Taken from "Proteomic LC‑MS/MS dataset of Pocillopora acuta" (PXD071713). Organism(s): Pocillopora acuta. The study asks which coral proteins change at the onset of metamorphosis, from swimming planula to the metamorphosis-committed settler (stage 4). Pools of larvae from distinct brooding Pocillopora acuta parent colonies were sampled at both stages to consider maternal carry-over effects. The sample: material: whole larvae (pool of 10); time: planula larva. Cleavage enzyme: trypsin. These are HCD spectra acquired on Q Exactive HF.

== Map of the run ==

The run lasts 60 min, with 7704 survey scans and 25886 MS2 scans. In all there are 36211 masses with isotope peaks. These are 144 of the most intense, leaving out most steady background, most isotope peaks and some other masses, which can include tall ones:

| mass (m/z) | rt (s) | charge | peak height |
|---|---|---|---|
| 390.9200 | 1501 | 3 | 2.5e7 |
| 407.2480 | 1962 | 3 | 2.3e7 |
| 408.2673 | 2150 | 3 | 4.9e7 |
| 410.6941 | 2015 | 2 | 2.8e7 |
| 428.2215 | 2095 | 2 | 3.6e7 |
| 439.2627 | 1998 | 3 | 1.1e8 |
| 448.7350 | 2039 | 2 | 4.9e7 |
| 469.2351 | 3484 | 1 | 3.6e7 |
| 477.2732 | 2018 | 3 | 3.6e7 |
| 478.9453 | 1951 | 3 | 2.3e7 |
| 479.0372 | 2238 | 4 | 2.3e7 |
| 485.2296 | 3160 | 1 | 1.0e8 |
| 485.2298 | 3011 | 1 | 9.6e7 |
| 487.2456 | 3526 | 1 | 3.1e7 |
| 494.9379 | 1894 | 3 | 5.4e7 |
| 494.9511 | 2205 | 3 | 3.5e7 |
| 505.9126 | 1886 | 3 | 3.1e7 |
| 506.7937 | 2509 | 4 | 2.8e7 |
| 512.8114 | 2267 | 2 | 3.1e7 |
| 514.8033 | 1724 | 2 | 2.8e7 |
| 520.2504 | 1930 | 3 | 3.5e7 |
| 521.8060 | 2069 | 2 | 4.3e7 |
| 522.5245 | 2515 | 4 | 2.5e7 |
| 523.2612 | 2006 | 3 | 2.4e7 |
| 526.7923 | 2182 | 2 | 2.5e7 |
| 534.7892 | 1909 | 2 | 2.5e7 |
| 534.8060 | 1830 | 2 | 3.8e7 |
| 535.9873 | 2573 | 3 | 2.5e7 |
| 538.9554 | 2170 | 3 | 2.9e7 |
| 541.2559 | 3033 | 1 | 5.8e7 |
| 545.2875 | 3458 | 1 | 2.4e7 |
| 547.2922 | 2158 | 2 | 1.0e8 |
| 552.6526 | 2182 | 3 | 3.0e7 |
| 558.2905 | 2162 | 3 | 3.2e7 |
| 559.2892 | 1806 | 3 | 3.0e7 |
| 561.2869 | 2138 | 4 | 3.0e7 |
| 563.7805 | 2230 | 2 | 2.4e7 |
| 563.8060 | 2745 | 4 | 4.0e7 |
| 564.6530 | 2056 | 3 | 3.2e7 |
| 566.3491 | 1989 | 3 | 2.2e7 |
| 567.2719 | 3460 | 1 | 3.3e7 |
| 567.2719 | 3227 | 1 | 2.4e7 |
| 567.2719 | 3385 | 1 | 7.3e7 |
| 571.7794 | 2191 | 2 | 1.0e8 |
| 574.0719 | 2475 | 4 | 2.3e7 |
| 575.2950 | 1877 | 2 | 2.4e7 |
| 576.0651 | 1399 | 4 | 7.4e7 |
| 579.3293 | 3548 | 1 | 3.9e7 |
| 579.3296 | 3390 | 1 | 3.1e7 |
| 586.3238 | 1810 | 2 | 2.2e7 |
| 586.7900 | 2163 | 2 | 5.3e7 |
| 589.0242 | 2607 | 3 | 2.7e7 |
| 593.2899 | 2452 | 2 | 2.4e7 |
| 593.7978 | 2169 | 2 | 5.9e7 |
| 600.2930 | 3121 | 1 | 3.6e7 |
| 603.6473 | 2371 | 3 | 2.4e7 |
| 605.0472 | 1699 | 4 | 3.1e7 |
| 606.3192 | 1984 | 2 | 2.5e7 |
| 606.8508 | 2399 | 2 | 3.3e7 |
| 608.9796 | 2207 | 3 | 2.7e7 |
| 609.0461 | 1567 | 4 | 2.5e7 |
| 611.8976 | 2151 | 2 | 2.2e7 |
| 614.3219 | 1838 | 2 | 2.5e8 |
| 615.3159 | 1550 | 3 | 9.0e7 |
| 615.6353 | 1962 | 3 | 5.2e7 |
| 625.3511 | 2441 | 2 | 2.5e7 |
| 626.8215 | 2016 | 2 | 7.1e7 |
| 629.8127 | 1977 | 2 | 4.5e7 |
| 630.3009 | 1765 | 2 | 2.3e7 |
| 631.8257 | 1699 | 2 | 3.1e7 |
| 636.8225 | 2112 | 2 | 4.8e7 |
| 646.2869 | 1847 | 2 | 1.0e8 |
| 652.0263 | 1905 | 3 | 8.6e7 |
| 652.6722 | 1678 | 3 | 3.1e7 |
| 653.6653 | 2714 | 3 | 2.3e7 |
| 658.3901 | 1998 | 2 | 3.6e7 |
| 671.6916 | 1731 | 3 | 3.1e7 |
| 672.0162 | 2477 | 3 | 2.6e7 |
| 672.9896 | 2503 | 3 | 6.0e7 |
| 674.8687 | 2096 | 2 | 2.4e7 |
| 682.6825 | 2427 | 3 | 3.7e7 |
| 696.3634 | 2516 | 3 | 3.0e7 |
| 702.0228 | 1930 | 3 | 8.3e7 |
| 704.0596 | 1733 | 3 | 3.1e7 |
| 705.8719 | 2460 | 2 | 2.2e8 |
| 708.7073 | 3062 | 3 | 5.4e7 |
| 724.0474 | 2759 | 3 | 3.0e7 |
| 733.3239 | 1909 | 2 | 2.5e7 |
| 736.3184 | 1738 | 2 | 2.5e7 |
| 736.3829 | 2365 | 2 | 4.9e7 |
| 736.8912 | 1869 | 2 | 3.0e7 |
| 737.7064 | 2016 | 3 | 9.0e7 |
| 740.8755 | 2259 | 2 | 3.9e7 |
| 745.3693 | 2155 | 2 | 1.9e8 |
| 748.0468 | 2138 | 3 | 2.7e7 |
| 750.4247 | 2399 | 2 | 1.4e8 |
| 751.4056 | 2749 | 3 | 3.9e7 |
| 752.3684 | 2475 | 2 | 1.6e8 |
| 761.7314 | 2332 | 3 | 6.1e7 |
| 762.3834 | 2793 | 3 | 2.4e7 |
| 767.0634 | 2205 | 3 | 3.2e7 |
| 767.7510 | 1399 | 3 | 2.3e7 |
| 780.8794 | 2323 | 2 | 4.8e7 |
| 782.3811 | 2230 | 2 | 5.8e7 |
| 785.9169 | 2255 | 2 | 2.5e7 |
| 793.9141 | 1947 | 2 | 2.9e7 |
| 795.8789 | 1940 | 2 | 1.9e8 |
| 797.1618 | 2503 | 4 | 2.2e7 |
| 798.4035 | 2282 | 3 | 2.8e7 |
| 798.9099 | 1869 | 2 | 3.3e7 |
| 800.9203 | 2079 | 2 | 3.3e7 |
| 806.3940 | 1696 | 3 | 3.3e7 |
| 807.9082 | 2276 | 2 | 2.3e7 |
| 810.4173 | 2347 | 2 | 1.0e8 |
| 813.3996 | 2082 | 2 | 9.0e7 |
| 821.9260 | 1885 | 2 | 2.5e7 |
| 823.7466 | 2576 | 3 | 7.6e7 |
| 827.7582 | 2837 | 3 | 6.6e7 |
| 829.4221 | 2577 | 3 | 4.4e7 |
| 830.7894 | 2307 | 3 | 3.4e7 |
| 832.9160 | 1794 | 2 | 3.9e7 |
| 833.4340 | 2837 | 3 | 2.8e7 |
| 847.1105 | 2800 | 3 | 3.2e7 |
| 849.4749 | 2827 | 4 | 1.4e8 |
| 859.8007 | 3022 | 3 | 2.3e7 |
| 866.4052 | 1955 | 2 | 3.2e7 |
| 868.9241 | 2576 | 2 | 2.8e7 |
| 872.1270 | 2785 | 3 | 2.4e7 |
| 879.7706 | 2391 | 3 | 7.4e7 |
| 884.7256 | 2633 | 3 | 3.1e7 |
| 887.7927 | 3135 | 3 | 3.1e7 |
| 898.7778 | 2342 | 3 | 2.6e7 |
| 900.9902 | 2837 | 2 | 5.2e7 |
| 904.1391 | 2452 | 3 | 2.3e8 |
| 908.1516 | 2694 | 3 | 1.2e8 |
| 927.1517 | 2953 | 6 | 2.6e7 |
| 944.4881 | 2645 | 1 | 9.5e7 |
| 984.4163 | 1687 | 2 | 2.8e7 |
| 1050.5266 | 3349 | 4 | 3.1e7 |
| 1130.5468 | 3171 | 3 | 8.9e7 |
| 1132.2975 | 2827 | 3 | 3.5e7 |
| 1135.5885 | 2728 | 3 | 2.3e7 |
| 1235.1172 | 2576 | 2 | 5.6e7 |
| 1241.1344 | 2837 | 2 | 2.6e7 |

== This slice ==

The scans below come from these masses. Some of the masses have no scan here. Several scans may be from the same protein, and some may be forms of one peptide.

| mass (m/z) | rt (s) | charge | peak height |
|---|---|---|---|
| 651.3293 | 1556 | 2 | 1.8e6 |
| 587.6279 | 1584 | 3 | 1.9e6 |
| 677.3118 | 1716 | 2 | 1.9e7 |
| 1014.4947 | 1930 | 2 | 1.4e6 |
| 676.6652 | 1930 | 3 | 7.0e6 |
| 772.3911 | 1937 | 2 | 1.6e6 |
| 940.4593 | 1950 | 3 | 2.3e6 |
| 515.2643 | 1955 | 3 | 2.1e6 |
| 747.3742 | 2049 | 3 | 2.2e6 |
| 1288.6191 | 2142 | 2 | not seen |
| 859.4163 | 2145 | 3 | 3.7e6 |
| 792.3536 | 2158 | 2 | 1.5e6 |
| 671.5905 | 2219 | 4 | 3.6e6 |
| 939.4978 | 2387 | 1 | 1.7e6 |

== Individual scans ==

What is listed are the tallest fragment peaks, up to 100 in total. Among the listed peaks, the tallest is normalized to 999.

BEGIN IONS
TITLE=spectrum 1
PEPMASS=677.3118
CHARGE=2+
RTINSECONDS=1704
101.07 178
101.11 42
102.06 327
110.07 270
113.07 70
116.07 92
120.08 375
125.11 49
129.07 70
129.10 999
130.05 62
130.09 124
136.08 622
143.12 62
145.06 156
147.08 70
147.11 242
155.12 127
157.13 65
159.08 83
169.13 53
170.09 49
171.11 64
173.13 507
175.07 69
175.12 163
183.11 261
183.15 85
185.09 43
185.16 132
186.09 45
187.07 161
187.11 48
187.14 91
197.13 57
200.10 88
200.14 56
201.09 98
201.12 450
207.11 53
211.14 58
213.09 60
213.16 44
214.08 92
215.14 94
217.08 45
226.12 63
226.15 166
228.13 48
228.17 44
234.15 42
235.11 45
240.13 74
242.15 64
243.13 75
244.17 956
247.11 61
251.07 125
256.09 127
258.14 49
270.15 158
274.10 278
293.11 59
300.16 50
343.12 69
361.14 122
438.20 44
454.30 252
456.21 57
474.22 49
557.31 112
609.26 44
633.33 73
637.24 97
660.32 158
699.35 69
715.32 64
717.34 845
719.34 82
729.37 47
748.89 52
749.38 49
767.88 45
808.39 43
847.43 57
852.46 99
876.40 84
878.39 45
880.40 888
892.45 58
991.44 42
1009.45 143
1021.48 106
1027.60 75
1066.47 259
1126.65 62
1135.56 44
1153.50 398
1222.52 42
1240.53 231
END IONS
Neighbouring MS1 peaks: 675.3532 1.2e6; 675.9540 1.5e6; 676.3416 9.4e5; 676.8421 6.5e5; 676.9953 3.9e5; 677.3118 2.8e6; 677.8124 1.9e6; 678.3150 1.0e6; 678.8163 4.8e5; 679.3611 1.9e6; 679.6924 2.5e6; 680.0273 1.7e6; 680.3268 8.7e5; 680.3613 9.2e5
Candidate: LSSGEYGCCPLPK
Confidence: 90%
Annotated peaks:
m/z 101.11: immonium K
m/z 102.06: immonium E
m/z 129.10: y1-H2O
m/z 130.09: y1-NH3
m/z 136.08: immonium Y
m/z 145.06: internal SG
m/z 147.08: internal SS-CO
m/z 147.11: y1
m/z 159.08: internal GE-CO
m/z 173.13: a2
m/z 175.07: internal SS
m/z 183.11: b2-H2O
m/z 183.15: internal PL-CO
m/z 187.07: internal GE
m/z 201.12: b2
m/z 211.14: internal PL
m/z 226.15: y2-H2O
m/z 244.17: y2
m/z 256.09: internal SGE-H2O
m/z 270.15: b3-H2O
m/z 274.10: internal SGE
m/z 293.11: internal EY
m/z 361.14: internal SSGE
m/z 454.30: y4
m/z 456.21: b5-H2O
m/z 474.22: b5
m/z 557.31: y5
m/z 660.32: y6
m/z 717.34: y7
m/z 880.40: y8
m/z 991.44: y9-H2O
m/z 1009.45: y9
m/z 1066.47: y10
m/z 1153.50: y11
m/z 1222.52: y12-H2O
m/z 1240.53: y12

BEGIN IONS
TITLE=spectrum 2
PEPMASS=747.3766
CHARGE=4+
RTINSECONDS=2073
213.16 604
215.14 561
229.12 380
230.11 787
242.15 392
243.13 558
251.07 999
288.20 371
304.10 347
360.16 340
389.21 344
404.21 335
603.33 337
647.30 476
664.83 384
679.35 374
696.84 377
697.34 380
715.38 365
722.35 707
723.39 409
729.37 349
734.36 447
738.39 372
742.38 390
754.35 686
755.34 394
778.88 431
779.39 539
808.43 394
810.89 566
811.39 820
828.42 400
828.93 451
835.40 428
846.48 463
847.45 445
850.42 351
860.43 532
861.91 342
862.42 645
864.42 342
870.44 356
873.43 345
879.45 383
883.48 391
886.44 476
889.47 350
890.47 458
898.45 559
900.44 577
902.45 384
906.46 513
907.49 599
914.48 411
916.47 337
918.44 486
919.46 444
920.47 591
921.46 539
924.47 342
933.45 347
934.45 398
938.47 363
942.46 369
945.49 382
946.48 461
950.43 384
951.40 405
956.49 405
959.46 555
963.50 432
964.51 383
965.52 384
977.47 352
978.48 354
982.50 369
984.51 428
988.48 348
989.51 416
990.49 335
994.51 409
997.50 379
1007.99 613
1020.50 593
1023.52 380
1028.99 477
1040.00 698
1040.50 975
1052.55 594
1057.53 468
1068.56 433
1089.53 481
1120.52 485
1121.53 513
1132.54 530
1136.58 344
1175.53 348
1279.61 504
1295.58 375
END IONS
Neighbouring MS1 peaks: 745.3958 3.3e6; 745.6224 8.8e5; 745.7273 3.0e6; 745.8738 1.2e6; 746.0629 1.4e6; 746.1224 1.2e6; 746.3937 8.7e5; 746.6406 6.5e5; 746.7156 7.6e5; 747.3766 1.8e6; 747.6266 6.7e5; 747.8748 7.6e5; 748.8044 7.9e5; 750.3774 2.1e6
Candidate: TQLEAHKVPFDVIDVAQDSDALDRM(+15.99)R with an M+1 precursor
Confidence: 90%
Annotated peaks:
m/z 230.11: b2
m/z 389.21: y6^2
m/z 647.30: y11^2
m/z 664.83: y12-CH4SO^2
m/z 696.84: y12^2
m/z 697.34: y12^2 iso1
m/z 722.35: y13-CH4SO^2
m/z 754.35: y13^2
m/z 808.43: b7
m/z 810.89: y14^2
m/z 811.39: y14^2 iso1
m/z 860.43: y15^2
m/z 889.47: b8-H2O
m/z 890.47: b8-NH3
m/z 907.49: b8
m/z 919.46: y24^3
m/z 946.48: b17^2
m/z 1040.00: y18^2
m/z 1040.50: y18^2 iso1
m/z 1057.53: y19-CH4SO^2
m/z 1089.53: y19^2

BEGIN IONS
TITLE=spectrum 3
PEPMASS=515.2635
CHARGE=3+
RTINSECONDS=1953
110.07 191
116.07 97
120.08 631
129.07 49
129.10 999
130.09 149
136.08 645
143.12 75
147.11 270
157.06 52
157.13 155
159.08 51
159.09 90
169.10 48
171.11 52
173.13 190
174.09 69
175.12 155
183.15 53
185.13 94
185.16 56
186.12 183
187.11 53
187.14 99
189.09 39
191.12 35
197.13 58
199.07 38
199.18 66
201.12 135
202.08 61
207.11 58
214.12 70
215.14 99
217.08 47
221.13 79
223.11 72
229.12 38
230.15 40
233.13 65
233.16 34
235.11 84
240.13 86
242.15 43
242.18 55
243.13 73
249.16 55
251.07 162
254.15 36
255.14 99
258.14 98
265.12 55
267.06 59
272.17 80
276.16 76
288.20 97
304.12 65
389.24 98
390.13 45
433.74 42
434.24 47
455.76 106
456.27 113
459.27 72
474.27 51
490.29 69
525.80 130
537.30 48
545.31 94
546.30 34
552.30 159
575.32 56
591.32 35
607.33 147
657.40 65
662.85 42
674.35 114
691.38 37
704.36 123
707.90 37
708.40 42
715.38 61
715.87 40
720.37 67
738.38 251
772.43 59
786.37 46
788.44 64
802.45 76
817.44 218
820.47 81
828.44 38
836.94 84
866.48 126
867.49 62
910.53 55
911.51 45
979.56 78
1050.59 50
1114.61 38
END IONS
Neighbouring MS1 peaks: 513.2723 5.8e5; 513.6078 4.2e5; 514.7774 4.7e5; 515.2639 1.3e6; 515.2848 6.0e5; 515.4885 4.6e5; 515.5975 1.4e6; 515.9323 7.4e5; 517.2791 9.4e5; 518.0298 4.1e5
Candidate: NSEYALKWYLEK
Confidence: 99%
Annotated peaks:
m/z 129.10: y1-H2O
m/z 130.09: y1-NH3
m/z 136.08: immonium Y
m/z 147.11: y1
m/z 159.09: immonium W
m/z 174.09: a2
m/z 202.08: b2
m/z 258.14: y2-H2O
m/z 276.16: y2
m/z 389.24: y3
m/z 433.74: y6^2
m/z 434.24: y6^2 iso1
m/z 490.29: y7^2
m/z 525.80: y8^2
m/z 552.30: y4
m/z 607.33: y9^2
m/z 662.85: y10-H2O^2
m/z 720.37: y5-H2O
m/z 738.38: y5
m/z 866.48: y6
m/z 979.56: y7
m/z 1050.59: y8

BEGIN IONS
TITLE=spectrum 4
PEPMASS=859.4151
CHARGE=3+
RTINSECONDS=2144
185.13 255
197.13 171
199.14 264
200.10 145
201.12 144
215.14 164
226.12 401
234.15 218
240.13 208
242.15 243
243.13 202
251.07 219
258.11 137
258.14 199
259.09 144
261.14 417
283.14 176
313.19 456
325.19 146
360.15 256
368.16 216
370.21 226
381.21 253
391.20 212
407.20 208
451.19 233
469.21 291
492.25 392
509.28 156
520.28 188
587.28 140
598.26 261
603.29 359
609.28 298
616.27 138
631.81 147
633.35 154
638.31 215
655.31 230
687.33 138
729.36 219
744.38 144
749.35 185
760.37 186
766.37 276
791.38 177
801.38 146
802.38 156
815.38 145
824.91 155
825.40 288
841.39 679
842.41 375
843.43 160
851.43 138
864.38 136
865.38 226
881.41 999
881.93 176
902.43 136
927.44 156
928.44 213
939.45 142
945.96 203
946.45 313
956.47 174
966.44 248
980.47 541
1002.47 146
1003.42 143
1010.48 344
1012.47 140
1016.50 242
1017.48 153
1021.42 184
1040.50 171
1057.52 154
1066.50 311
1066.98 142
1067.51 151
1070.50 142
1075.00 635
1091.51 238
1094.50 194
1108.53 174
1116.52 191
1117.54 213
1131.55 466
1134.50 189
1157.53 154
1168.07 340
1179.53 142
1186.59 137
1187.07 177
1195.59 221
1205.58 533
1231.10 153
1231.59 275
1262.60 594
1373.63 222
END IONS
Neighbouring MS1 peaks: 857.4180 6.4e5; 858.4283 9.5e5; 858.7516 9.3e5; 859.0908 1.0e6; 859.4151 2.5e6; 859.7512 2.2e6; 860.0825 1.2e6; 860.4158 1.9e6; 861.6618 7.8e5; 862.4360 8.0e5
Candidate: VVGNPFDLNTEQGPQVDQEQFSK
Confidence: 99%
Annotated peaks:
m/z 199.14: b2
m/z 234.15: y2
m/z 283.14: internal QGP
m/z 325.19: internal PQV
m/z 360.15: internal PFD
m/z 370.21: b4
m/z 381.21: y3
m/z 492.25: y4-NH3
m/z 509.28: y4
m/z 587.28: internal PFDLN
m/z 603.29: y10^2
m/z 631.81: y11^2
m/z 638.31: y5
m/z 687.33: y12-NH3^2
m/z 729.36: b7
m/z 749.35: y6-NH3
m/z 766.37: y6
m/z 864.38: y7-NH3
m/z 881.41: y7
m/z 939.45: b9-NH3
m/z 980.47: y8
m/z 1040.50: b10-NH3
m/z 1091.51: y9-NH3
m/z 1108.53: y9
m/z 1186.59: b11
m/z 1205.58: y10
m/z 1262.60: y11
m/z 1373.63: y12-NH3

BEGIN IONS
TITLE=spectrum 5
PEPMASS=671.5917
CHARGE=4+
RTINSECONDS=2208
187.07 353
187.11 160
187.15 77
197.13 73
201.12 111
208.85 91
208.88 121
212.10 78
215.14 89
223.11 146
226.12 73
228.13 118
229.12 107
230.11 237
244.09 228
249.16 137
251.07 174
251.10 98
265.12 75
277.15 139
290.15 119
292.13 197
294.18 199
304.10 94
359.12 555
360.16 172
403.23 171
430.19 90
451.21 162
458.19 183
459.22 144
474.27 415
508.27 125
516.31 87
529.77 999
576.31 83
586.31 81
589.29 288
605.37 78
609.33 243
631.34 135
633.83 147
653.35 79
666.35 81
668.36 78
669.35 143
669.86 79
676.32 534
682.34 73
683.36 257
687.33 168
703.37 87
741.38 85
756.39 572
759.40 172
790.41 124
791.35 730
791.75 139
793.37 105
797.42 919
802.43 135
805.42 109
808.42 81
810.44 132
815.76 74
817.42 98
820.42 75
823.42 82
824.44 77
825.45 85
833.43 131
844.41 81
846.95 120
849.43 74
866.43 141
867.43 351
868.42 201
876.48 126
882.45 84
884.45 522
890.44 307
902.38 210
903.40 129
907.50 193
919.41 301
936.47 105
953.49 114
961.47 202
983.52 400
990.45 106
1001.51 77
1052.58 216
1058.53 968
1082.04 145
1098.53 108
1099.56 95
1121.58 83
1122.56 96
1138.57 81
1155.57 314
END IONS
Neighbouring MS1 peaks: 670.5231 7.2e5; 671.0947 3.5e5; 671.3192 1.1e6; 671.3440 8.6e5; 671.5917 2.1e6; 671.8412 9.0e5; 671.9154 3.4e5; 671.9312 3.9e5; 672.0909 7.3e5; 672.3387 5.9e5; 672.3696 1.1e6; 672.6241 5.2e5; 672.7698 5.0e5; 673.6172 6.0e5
Candidate: TQLEAHKVPFDVIDVAQDSDALDR with an M+1 precursor
Confidence: 99%
Annotated peaks:
m/z 212.10: b2-H2O
m/z 230.11: b2
m/z 290.15: y2
m/z 403.23: y3
m/z 451.21: y8-H2O^2
m/z 459.22: internal VPFD
m/z 474.27: y4
m/z 576.31: b10^2
m/z 589.29: y5
m/z 631.34: b17^3
m/z 633.83: b11^2
m/z 676.32: y6
m/z 683.36: b12^2
m/z 687.33: internal PFDVID
m/z 790.41: b7-H2O
m/z 791.35: y7
m/z 797.42: b14^2
m/z 808.42: b7
m/z 846.95: b15^2
m/z 902.38: y8-NH3
m/z 907.50: b8
m/z 919.41: y8
m/z 990.45: y9

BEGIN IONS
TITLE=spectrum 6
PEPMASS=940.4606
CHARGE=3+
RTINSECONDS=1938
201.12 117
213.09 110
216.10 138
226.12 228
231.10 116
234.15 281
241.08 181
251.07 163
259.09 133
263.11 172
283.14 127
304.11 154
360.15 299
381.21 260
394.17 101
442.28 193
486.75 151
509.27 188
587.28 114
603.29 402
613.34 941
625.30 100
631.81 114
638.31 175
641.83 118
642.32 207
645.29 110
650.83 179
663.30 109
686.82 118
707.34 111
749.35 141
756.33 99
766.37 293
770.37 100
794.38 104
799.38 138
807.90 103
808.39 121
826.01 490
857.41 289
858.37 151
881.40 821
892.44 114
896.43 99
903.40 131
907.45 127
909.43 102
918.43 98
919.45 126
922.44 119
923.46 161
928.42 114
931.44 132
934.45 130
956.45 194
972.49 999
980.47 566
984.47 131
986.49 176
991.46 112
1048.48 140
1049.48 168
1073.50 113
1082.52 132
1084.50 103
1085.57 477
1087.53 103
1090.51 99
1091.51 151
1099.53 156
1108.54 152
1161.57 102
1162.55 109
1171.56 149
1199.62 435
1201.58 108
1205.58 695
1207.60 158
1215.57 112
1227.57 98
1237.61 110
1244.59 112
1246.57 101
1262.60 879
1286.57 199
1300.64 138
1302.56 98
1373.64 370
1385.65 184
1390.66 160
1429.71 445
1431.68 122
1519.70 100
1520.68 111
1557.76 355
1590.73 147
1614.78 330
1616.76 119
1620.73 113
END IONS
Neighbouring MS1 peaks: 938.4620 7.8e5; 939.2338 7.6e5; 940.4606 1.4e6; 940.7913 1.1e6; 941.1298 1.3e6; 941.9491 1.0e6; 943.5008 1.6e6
Against scan 4, the neutral mass is about 243.14 Da heavier. Shared peaks include scan 4's y6, y7, y8, y9, y10, y10^2, y11 and y11^2. Shifted by that mass: scan 4's b2 to 442.28 (b4 here), b4 to 613.34 (b6 here), b7 to 972.49 (b9 here), b11 to 1429.71 (b13 here).
Candidate: SRVVGNPFDLNTEQGPQVDQEQFSK
Confidence: 99%
Annotated peaks:
m/z 213.09: internal TE-H2O
m/z 216.10: internal NT
m/z 226.12: internal PQ
m/z 231.10: internal TE
m/z 234.15: y2
m/z 283.14: internal QGP
m/z 360.15: internal PFD
m/z 381.21: y3
m/z 442.28: b4
m/z 486.75: b9^2
m/z 509.27: y4
m/z 587.28: internal PFDLN
m/z 603.29: y10^2
m/z 613.34: b6
m/z 631.81: y11^2
m/z 638.31: y5
m/z 641.83: b12-H2O^2
m/z 642.32: b12-NH3^2
m/z 650.83: b12^2
m/z 686.82: y12-H2O^2
m/z 749.35: y6-NH3
m/z 766.37: y6
m/z 799.38: b15-NH3^2
m/z 807.90: b15^2
m/z 881.40: y7
m/z 934.45: prec-H2O^3
m/z 972.49: b9
m/z 980.47: y8
m/z 1082.52: b20-H2O^2
m/z 1085.57: b10
m/z 1090.51: y9-H2O
m/z 1108.54: y9
m/z 1199.62: b11
m/z 1205.58: y10
m/z 1244.59: y11-H2O
m/z 1262.60: y11
m/z 1373.64: y12-NH3
m/z 1390.66: y12
m/z 1429.71: b13
m/z 1519.70: y13
m/z 1557.76: b14
m/z 1614.78: b15
m/z 1620.73: y14

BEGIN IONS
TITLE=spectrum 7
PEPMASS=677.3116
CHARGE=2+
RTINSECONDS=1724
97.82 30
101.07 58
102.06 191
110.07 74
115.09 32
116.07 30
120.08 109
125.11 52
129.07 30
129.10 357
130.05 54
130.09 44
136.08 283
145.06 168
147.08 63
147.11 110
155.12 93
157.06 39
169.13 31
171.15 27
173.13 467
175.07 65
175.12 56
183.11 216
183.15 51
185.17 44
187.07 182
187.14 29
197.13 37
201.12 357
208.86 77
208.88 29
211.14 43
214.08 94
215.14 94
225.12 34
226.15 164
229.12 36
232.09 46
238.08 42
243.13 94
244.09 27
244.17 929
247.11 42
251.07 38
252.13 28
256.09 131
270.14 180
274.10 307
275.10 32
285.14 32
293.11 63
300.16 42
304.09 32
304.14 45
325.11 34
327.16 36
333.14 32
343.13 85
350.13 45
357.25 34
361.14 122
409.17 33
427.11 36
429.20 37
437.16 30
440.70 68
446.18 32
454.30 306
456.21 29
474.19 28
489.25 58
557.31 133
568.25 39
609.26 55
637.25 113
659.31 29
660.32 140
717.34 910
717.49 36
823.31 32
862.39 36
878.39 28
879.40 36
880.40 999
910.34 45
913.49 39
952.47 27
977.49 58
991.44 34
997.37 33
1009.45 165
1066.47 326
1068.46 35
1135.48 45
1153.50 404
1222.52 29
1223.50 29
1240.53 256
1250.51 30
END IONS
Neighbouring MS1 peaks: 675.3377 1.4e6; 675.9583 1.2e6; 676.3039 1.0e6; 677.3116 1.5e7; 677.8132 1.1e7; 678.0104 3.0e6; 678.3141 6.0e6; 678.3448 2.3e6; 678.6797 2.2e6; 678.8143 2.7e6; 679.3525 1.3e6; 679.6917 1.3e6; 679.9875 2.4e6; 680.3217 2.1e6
Same precursor as scan 1 and at about the same time. Recurring here: that scan's y5, y6, y7, y8, y9, y10, y11 and y12.
Candidate: LSSGEYGCCPLPK
Confidence: 90%
Annotated peaks:
m/z 102.06: immonium E
m/z 129.10: y1-H2O
m/z 130.09: y1-NH3
m/z 136.08: immonium Y
m/z 145.06: internal SG
m/z 147.08: internal SS-CO
m/z 147.11: y1
m/z 157.06: internal SS-H2O
m/z 173.13: a2
m/z 175.07: internal SS
m/z 183.11: b2-H2O
m/z 183.15: internal PL-CO
m/z 187.07: internal GE
m/z 201.12: b2
m/z 211.14: internal PL
m/z 214.08: internal SSG-H2O
m/z 226.15: y2-H2O
m/z 232.09: internal SSG
m/z 244.17: y2
m/z 256.09: internal SGE-H2O
m/z 270.14: b3-H2O
m/z 274.10: internal SGE
m/z 275.10: internal EY-H2O
m/z 293.11: internal EY
m/z 327.16: b4-H2O
m/z 350.13: internal GEY
m/z 357.25: y3
m/z 427.11: internal YGCC
m/z 437.16: internal SGEY
m/z 440.70: y8^2
m/z 454.30: y4
m/z 456.21: b5-H2O
m/z 557.31: y5
m/z 568.25: y11-H2O^2
m/z 660.32: y6
m/z 717.34: y7
m/z 880.40: y8
m/z 991.44: y9-H2O
m/z 997.37: b10
m/z 1009.45: y9
m/z 1066.47: y10
m/z 1153.50: y11
m/z 1222.52: y12-H2O
m/z 1223.50: y12-NH3
m/z 1240.53: y12

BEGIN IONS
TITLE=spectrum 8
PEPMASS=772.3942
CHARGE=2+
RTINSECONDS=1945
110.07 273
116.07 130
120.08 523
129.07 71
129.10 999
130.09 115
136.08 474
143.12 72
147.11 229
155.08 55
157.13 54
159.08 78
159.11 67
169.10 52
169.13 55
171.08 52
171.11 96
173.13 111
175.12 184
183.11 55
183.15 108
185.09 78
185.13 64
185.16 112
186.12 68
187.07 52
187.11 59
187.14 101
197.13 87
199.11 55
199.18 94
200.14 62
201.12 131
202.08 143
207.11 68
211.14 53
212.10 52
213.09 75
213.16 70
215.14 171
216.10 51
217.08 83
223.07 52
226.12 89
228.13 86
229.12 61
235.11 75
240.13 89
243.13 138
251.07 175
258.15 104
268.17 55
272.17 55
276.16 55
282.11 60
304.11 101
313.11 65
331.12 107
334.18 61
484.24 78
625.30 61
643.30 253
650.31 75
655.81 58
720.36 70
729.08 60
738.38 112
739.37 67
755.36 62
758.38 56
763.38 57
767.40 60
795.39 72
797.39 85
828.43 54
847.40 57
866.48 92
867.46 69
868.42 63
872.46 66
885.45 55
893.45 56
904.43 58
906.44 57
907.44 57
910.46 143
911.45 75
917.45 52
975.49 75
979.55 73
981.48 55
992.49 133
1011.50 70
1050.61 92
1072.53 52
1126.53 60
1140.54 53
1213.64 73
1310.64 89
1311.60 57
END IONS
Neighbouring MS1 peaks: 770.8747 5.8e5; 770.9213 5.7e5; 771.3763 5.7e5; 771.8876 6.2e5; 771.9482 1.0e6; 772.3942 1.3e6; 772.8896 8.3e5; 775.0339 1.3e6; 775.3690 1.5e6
The same neutral mass as scan 3, at another charge and at about the same time. The peaks in common include that scan's b2, y1, y2, y5, y6, y7 and y8.
Candidate: NSEYALKWYLEK
Confidence: 99%
Annotated peaks:
m/z 129.10: y1-H2O
m/z 130.09: y1-NH3
m/z 136.08: immonium Y
m/z 147.11: y1
m/z 202.08: b2
m/z 258.15: y2-H2O
m/z 276.16: y2
m/z 313.11: b3-H2O
m/z 331.12: b3
m/z 738.38: y5
m/z 763.38: prec-H2O^2
m/z 866.48: y6
m/z 979.55: y7
m/z 992.49: b8
m/z 1050.61: y8
m/z 1213.64: y9

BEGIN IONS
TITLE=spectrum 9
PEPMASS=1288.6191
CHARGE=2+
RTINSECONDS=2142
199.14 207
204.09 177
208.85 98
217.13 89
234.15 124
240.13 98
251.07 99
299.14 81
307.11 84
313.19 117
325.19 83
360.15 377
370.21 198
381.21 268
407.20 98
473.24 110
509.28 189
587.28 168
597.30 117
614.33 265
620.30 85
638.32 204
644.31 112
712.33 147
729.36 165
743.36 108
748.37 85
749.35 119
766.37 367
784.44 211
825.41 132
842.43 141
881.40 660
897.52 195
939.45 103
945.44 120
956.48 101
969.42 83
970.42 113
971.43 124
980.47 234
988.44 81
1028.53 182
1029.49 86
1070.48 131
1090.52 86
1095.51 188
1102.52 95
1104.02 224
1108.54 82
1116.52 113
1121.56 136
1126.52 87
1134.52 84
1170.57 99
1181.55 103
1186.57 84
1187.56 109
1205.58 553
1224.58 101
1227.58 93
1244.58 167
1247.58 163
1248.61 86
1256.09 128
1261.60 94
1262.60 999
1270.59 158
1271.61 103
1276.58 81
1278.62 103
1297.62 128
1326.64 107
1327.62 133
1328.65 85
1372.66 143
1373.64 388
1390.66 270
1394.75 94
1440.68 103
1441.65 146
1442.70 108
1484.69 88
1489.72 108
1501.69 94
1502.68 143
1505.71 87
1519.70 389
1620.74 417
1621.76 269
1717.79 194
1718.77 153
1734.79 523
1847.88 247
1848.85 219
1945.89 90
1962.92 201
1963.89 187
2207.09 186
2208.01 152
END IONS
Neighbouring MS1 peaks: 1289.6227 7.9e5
Same neutral mass as scan 4, in a different charge state and at about the same time. The peaks in common include scan 4's y4, y5, y6, y7, y8, y9, y10 and y11.
Candidate: VVGNPFDLNTEQGPQVDQEQFSK
Confidence: 99%
Annotated peaks:
m/z 199.14: b2
m/z 234.15: y2
m/z 325.19: internal PQV
m/z 360.15: internal PFD
m/z 370.21: b4
m/z 381.21: y3
m/z 473.24: internal PFDL
m/z 509.28: y4
m/z 587.28: internal PFDLN
m/z 597.30: b6-NH3
m/z 614.33: b6
m/z 620.30: y5-H2O
m/z 638.32: y5
m/z 712.33: b7-NH3
m/z 729.36: b7
m/z 748.37: y6-H2O
m/z 749.35: y6-NH3
m/z 766.37: y6
m/z 825.41: b8-NH3
m/z 842.43: b8
m/z 881.40: y7
m/z 939.45: b9-NH3
m/z 956.48: b9
m/z 980.47: y8
m/z 1090.52: y9-H2O
m/z 1095.51: y19-NH3^2
m/z 1104.02: y19^2
m/z 1108.54: y9
m/z 1186.57: b11
m/z 1187.56: y10-H2O
m/z 1205.58: y10
m/z 1244.58: y11-H2O
m/z 1262.60: y11
m/z 1297.62: b12-NH3
m/z 1372.66: y12-H2O
m/z 1373.64: y12-NH3
m/z 1390.66: y12
m/z 1501.69: y13-H2O
m/z 1502.68: y13-NH3
m/z 1519.70: y13
m/z 1620.74: y14
m/z 1717.79: y15-NH3
m/z 1734.79: y15
m/z 1847.88: y16
m/z 1945.89: y17-NH3
m/z 1962.92: y17

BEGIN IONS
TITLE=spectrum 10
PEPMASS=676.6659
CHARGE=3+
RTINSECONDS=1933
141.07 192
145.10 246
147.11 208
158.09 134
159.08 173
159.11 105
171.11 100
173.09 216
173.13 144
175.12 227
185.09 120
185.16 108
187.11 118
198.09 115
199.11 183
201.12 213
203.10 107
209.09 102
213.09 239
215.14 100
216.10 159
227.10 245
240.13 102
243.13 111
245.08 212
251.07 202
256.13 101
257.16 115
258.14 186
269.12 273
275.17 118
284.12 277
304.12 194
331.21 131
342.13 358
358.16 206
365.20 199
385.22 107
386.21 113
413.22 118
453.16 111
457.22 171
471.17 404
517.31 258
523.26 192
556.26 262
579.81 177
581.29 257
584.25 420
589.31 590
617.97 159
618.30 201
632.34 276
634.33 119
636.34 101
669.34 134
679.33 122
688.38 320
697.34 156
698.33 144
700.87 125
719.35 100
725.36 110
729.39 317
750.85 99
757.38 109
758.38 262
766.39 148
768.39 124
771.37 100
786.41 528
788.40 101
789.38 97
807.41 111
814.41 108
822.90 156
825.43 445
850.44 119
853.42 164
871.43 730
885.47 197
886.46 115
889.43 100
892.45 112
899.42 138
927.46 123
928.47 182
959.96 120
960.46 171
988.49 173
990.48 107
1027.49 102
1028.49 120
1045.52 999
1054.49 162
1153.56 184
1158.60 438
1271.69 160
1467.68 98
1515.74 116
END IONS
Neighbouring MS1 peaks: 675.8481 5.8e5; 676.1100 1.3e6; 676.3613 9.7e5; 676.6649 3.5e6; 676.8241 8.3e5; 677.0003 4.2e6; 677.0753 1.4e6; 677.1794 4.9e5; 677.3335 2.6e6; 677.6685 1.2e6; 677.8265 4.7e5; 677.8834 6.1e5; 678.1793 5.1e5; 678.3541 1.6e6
Candidate: ASQPEDELIGYHVWQQK
Confidence: 99%
Annotated peaks:
m/z 141.07: b2-H2O
m/z 147.11: y1
m/z 159.08: b2
m/z 257.16: y2-H2O
m/z 258.14: y2-NH3
m/z 269.12: b3-H2O
m/z 275.17: y2
m/z 342.13: internal PED
m/z 385.22: y3-H2O
m/z 386.21: y3-NH3
m/z 413.22: y6^2
m/z 457.22: internal GYHV
m/z 471.17: internal PEDE
m/z 523.26: y8^2
m/z 579.81: y9^2
m/z 581.29: y14^3
m/z 584.25: internal PEDEL
m/z 589.31: y4
m/z 636.34: y10^2
m/z 688.38: y5
m/z 697.34: internal PEDELI
m/z 700.87: y11^2
m/z 758.38: y12^2
m/z 822.90: y13^2
m/z 825.43: y6
m/z 871.43: y14^2
m/z 988.49: y7
m/z 1028.49: y8-NH3
m/z 1045.52: y8
m/z 1158.60: y9
m/z 1271.69: y10

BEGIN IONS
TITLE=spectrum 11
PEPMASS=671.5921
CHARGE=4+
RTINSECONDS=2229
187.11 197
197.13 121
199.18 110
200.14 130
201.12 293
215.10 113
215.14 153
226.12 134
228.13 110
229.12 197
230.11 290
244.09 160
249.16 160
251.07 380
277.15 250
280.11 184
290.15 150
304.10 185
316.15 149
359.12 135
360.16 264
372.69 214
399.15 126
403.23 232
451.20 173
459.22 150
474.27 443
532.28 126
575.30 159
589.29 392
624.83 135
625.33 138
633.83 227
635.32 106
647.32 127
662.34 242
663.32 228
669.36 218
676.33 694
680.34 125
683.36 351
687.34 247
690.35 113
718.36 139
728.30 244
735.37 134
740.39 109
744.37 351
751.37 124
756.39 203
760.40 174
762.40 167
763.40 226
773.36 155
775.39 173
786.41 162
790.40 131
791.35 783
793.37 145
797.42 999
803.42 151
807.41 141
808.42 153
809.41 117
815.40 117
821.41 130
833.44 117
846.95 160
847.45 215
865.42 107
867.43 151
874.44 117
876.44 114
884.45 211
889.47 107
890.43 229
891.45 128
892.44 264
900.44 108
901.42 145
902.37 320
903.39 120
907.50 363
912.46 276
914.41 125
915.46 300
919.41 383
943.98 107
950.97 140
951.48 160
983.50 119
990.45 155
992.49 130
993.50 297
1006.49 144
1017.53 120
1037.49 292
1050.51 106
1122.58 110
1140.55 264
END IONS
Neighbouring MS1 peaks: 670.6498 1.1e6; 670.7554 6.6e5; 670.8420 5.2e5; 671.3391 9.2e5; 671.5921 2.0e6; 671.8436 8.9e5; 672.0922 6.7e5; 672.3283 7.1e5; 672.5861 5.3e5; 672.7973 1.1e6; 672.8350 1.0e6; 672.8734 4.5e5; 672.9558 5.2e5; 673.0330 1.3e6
Candidate: TQLEAHKVPFDVIDVAQDSDALDR with an M+1 precursor
Confidence: 99%
Annotated peaks:
m/z 230.11: b2
m/z 290.15: y2
m/z 360.16: internal PFD
m/z 403.23: y3
m/z 451.20: y8-H2O^2
m/z 459.22: internal VPFD
m/z 474.27: y4
m/z 589.29: y5
m/z 624.83: b11-H2O^2
m/z 625.33: b11-H2O^2 iso1
m/z 633.83: b11^2
m/z 676.33: y6
m/z 680.34: b6
m/z 683.36: b12^2
m/z 687.34: internal PFDVID
m/z 791.35: y7
m/z 797.42: b14^2
m/z 808.42: b7
m/z 846.95: b15^2
m/z 847.45: b15^2 iso1
m/z 907.50: b8
m/z 919.41: y8
m/z 990.45: y9
m/z 993.50: y18-NH3^2
m/z 1140.55: b21^2

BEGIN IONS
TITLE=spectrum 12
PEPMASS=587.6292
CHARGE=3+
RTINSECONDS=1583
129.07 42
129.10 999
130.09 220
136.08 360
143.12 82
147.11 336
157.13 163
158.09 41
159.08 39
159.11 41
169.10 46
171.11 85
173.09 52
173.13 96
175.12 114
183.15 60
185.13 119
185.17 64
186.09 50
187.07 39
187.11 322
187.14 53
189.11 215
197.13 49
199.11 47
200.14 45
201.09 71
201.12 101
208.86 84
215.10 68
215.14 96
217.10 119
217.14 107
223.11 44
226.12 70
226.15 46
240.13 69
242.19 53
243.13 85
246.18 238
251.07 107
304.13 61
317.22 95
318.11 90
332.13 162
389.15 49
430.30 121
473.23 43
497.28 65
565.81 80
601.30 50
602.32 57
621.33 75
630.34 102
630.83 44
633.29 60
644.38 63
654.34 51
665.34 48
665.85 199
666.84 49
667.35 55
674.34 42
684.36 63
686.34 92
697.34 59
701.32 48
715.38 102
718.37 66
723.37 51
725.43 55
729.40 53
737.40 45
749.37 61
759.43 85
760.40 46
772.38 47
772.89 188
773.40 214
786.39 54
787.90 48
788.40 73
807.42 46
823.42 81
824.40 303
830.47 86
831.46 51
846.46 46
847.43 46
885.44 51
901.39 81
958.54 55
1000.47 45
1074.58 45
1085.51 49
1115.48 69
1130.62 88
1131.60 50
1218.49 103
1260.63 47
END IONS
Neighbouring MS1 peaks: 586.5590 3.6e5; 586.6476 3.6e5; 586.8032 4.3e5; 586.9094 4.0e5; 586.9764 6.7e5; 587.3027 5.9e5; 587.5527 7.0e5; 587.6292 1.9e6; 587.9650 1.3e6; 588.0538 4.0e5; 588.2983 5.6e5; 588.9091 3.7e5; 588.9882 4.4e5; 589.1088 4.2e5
Candidate: ICDVAEGDKADVDIAVK
Confidence: 90%
Annotated peaks:
m/z 129.10: y1-H2O
m/z 130.09: y1-NH3
m/z 147.11: y1
m/z 159.11: y3^2
m/z 189.11: a2
m/z 217.10: b2
m/z 246.18: y2
m/z 317.22: y3
m/z 318.11: internal CDV
m/z 332.13: b3
m/z 389.15: internal CDVA
m/z 430.30: y4
m/z 565.81: y11^2
m/z 621.33: y12-H2O^2
m/z 630.34: y12^2
m/z 665.85: y13^2
m/z 715.38: y14^2
m/z 759.43: y7
m/z 772.89: y15^2
m/z 773.40: y15^2 iso1
m/z 824.40: y16^2
m/z 830.47: y8
m/z 1130.62: y11

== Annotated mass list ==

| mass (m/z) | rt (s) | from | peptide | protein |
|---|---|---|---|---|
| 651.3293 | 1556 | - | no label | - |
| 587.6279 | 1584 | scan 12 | ICDVAEGDKADVDIAVK | Aldehyde dehydrogenase domain-containing protein (A0A3M6UUA9) |
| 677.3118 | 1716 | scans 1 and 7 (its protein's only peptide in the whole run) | LSSGEYGCCPLPK | Granulins domain-containing protein (A0AAU9WWD3) (rests on one peptide) |
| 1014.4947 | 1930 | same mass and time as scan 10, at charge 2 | ASQPEDELIGYHVWQQK | UspA domain-containing protein (A0AAU9WSG8) |
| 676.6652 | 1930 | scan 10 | ASQPEDELIGYHVWQQK | UspA domain-containing protein (A0AAU9WSG8) |
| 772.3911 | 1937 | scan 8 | NSEYALKWYLEK | UspA domain-containing protein (A0AAU9WSG8) |
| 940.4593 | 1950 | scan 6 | SRVVGNPFDLNTEQGPQVDQEQFSK | Aldehyde dehydrogenase domain-containing protein (A0A3M6UUA9) |
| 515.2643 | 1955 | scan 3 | NSEYALKWYLEK | UspA domain-containing protein (A0AAU9WSG8) |
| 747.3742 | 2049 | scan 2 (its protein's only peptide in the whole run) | TQLEAHKVPFDVIDVAQDSDALDRM(+15.99)R with an M+1 precursor | Uncharacterized protein (A0A3M6V1Z7) (rests on one peptide) |
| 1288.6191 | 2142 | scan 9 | VVGNPFDLNTEQGPQVDQEQFSK | Aldehyde dehydrogenase domain-containing protein (A0A3M6UUA9) |
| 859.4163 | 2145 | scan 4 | VVGNPFDLNTEQGPQVDQEQFSK | Aldehyde dehydrogenase domain-containing protein (A0A3M6UUA9) |
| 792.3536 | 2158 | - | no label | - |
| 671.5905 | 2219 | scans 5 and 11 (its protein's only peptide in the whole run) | TQLEAHKVPFDVIDVAQDSDALDR with an M+1 precursor | Uncharacterized protein (A0A3M6V1Z7) (rests on one peptide) |
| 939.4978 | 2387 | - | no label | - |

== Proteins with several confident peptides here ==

- Scans 2, 5 and 11: 2 peptides of Uncharacterized protein (pdam_00007349, A0A3M6V1Z7, Pocillopora damicornis). These scans cover residues 27-52 of its 94 residues.
- Scans 3, 8 and 10: 2 peptides of UspA domain-containing protein (PMEA_00011268, A0AAU9WSG8, Pocillopora meandrina). These scans cover residues 16-44 of its 156 residues.
- Scans 4, 6, 9 and 12: 3 peptides of Aldehyde dehydrogenase domain-containing protein (pdam_00012855, A0A3M6UUA9, Pocillopora damicornis). These scans cover residues 75-91 and 355-379 of its 531 residues.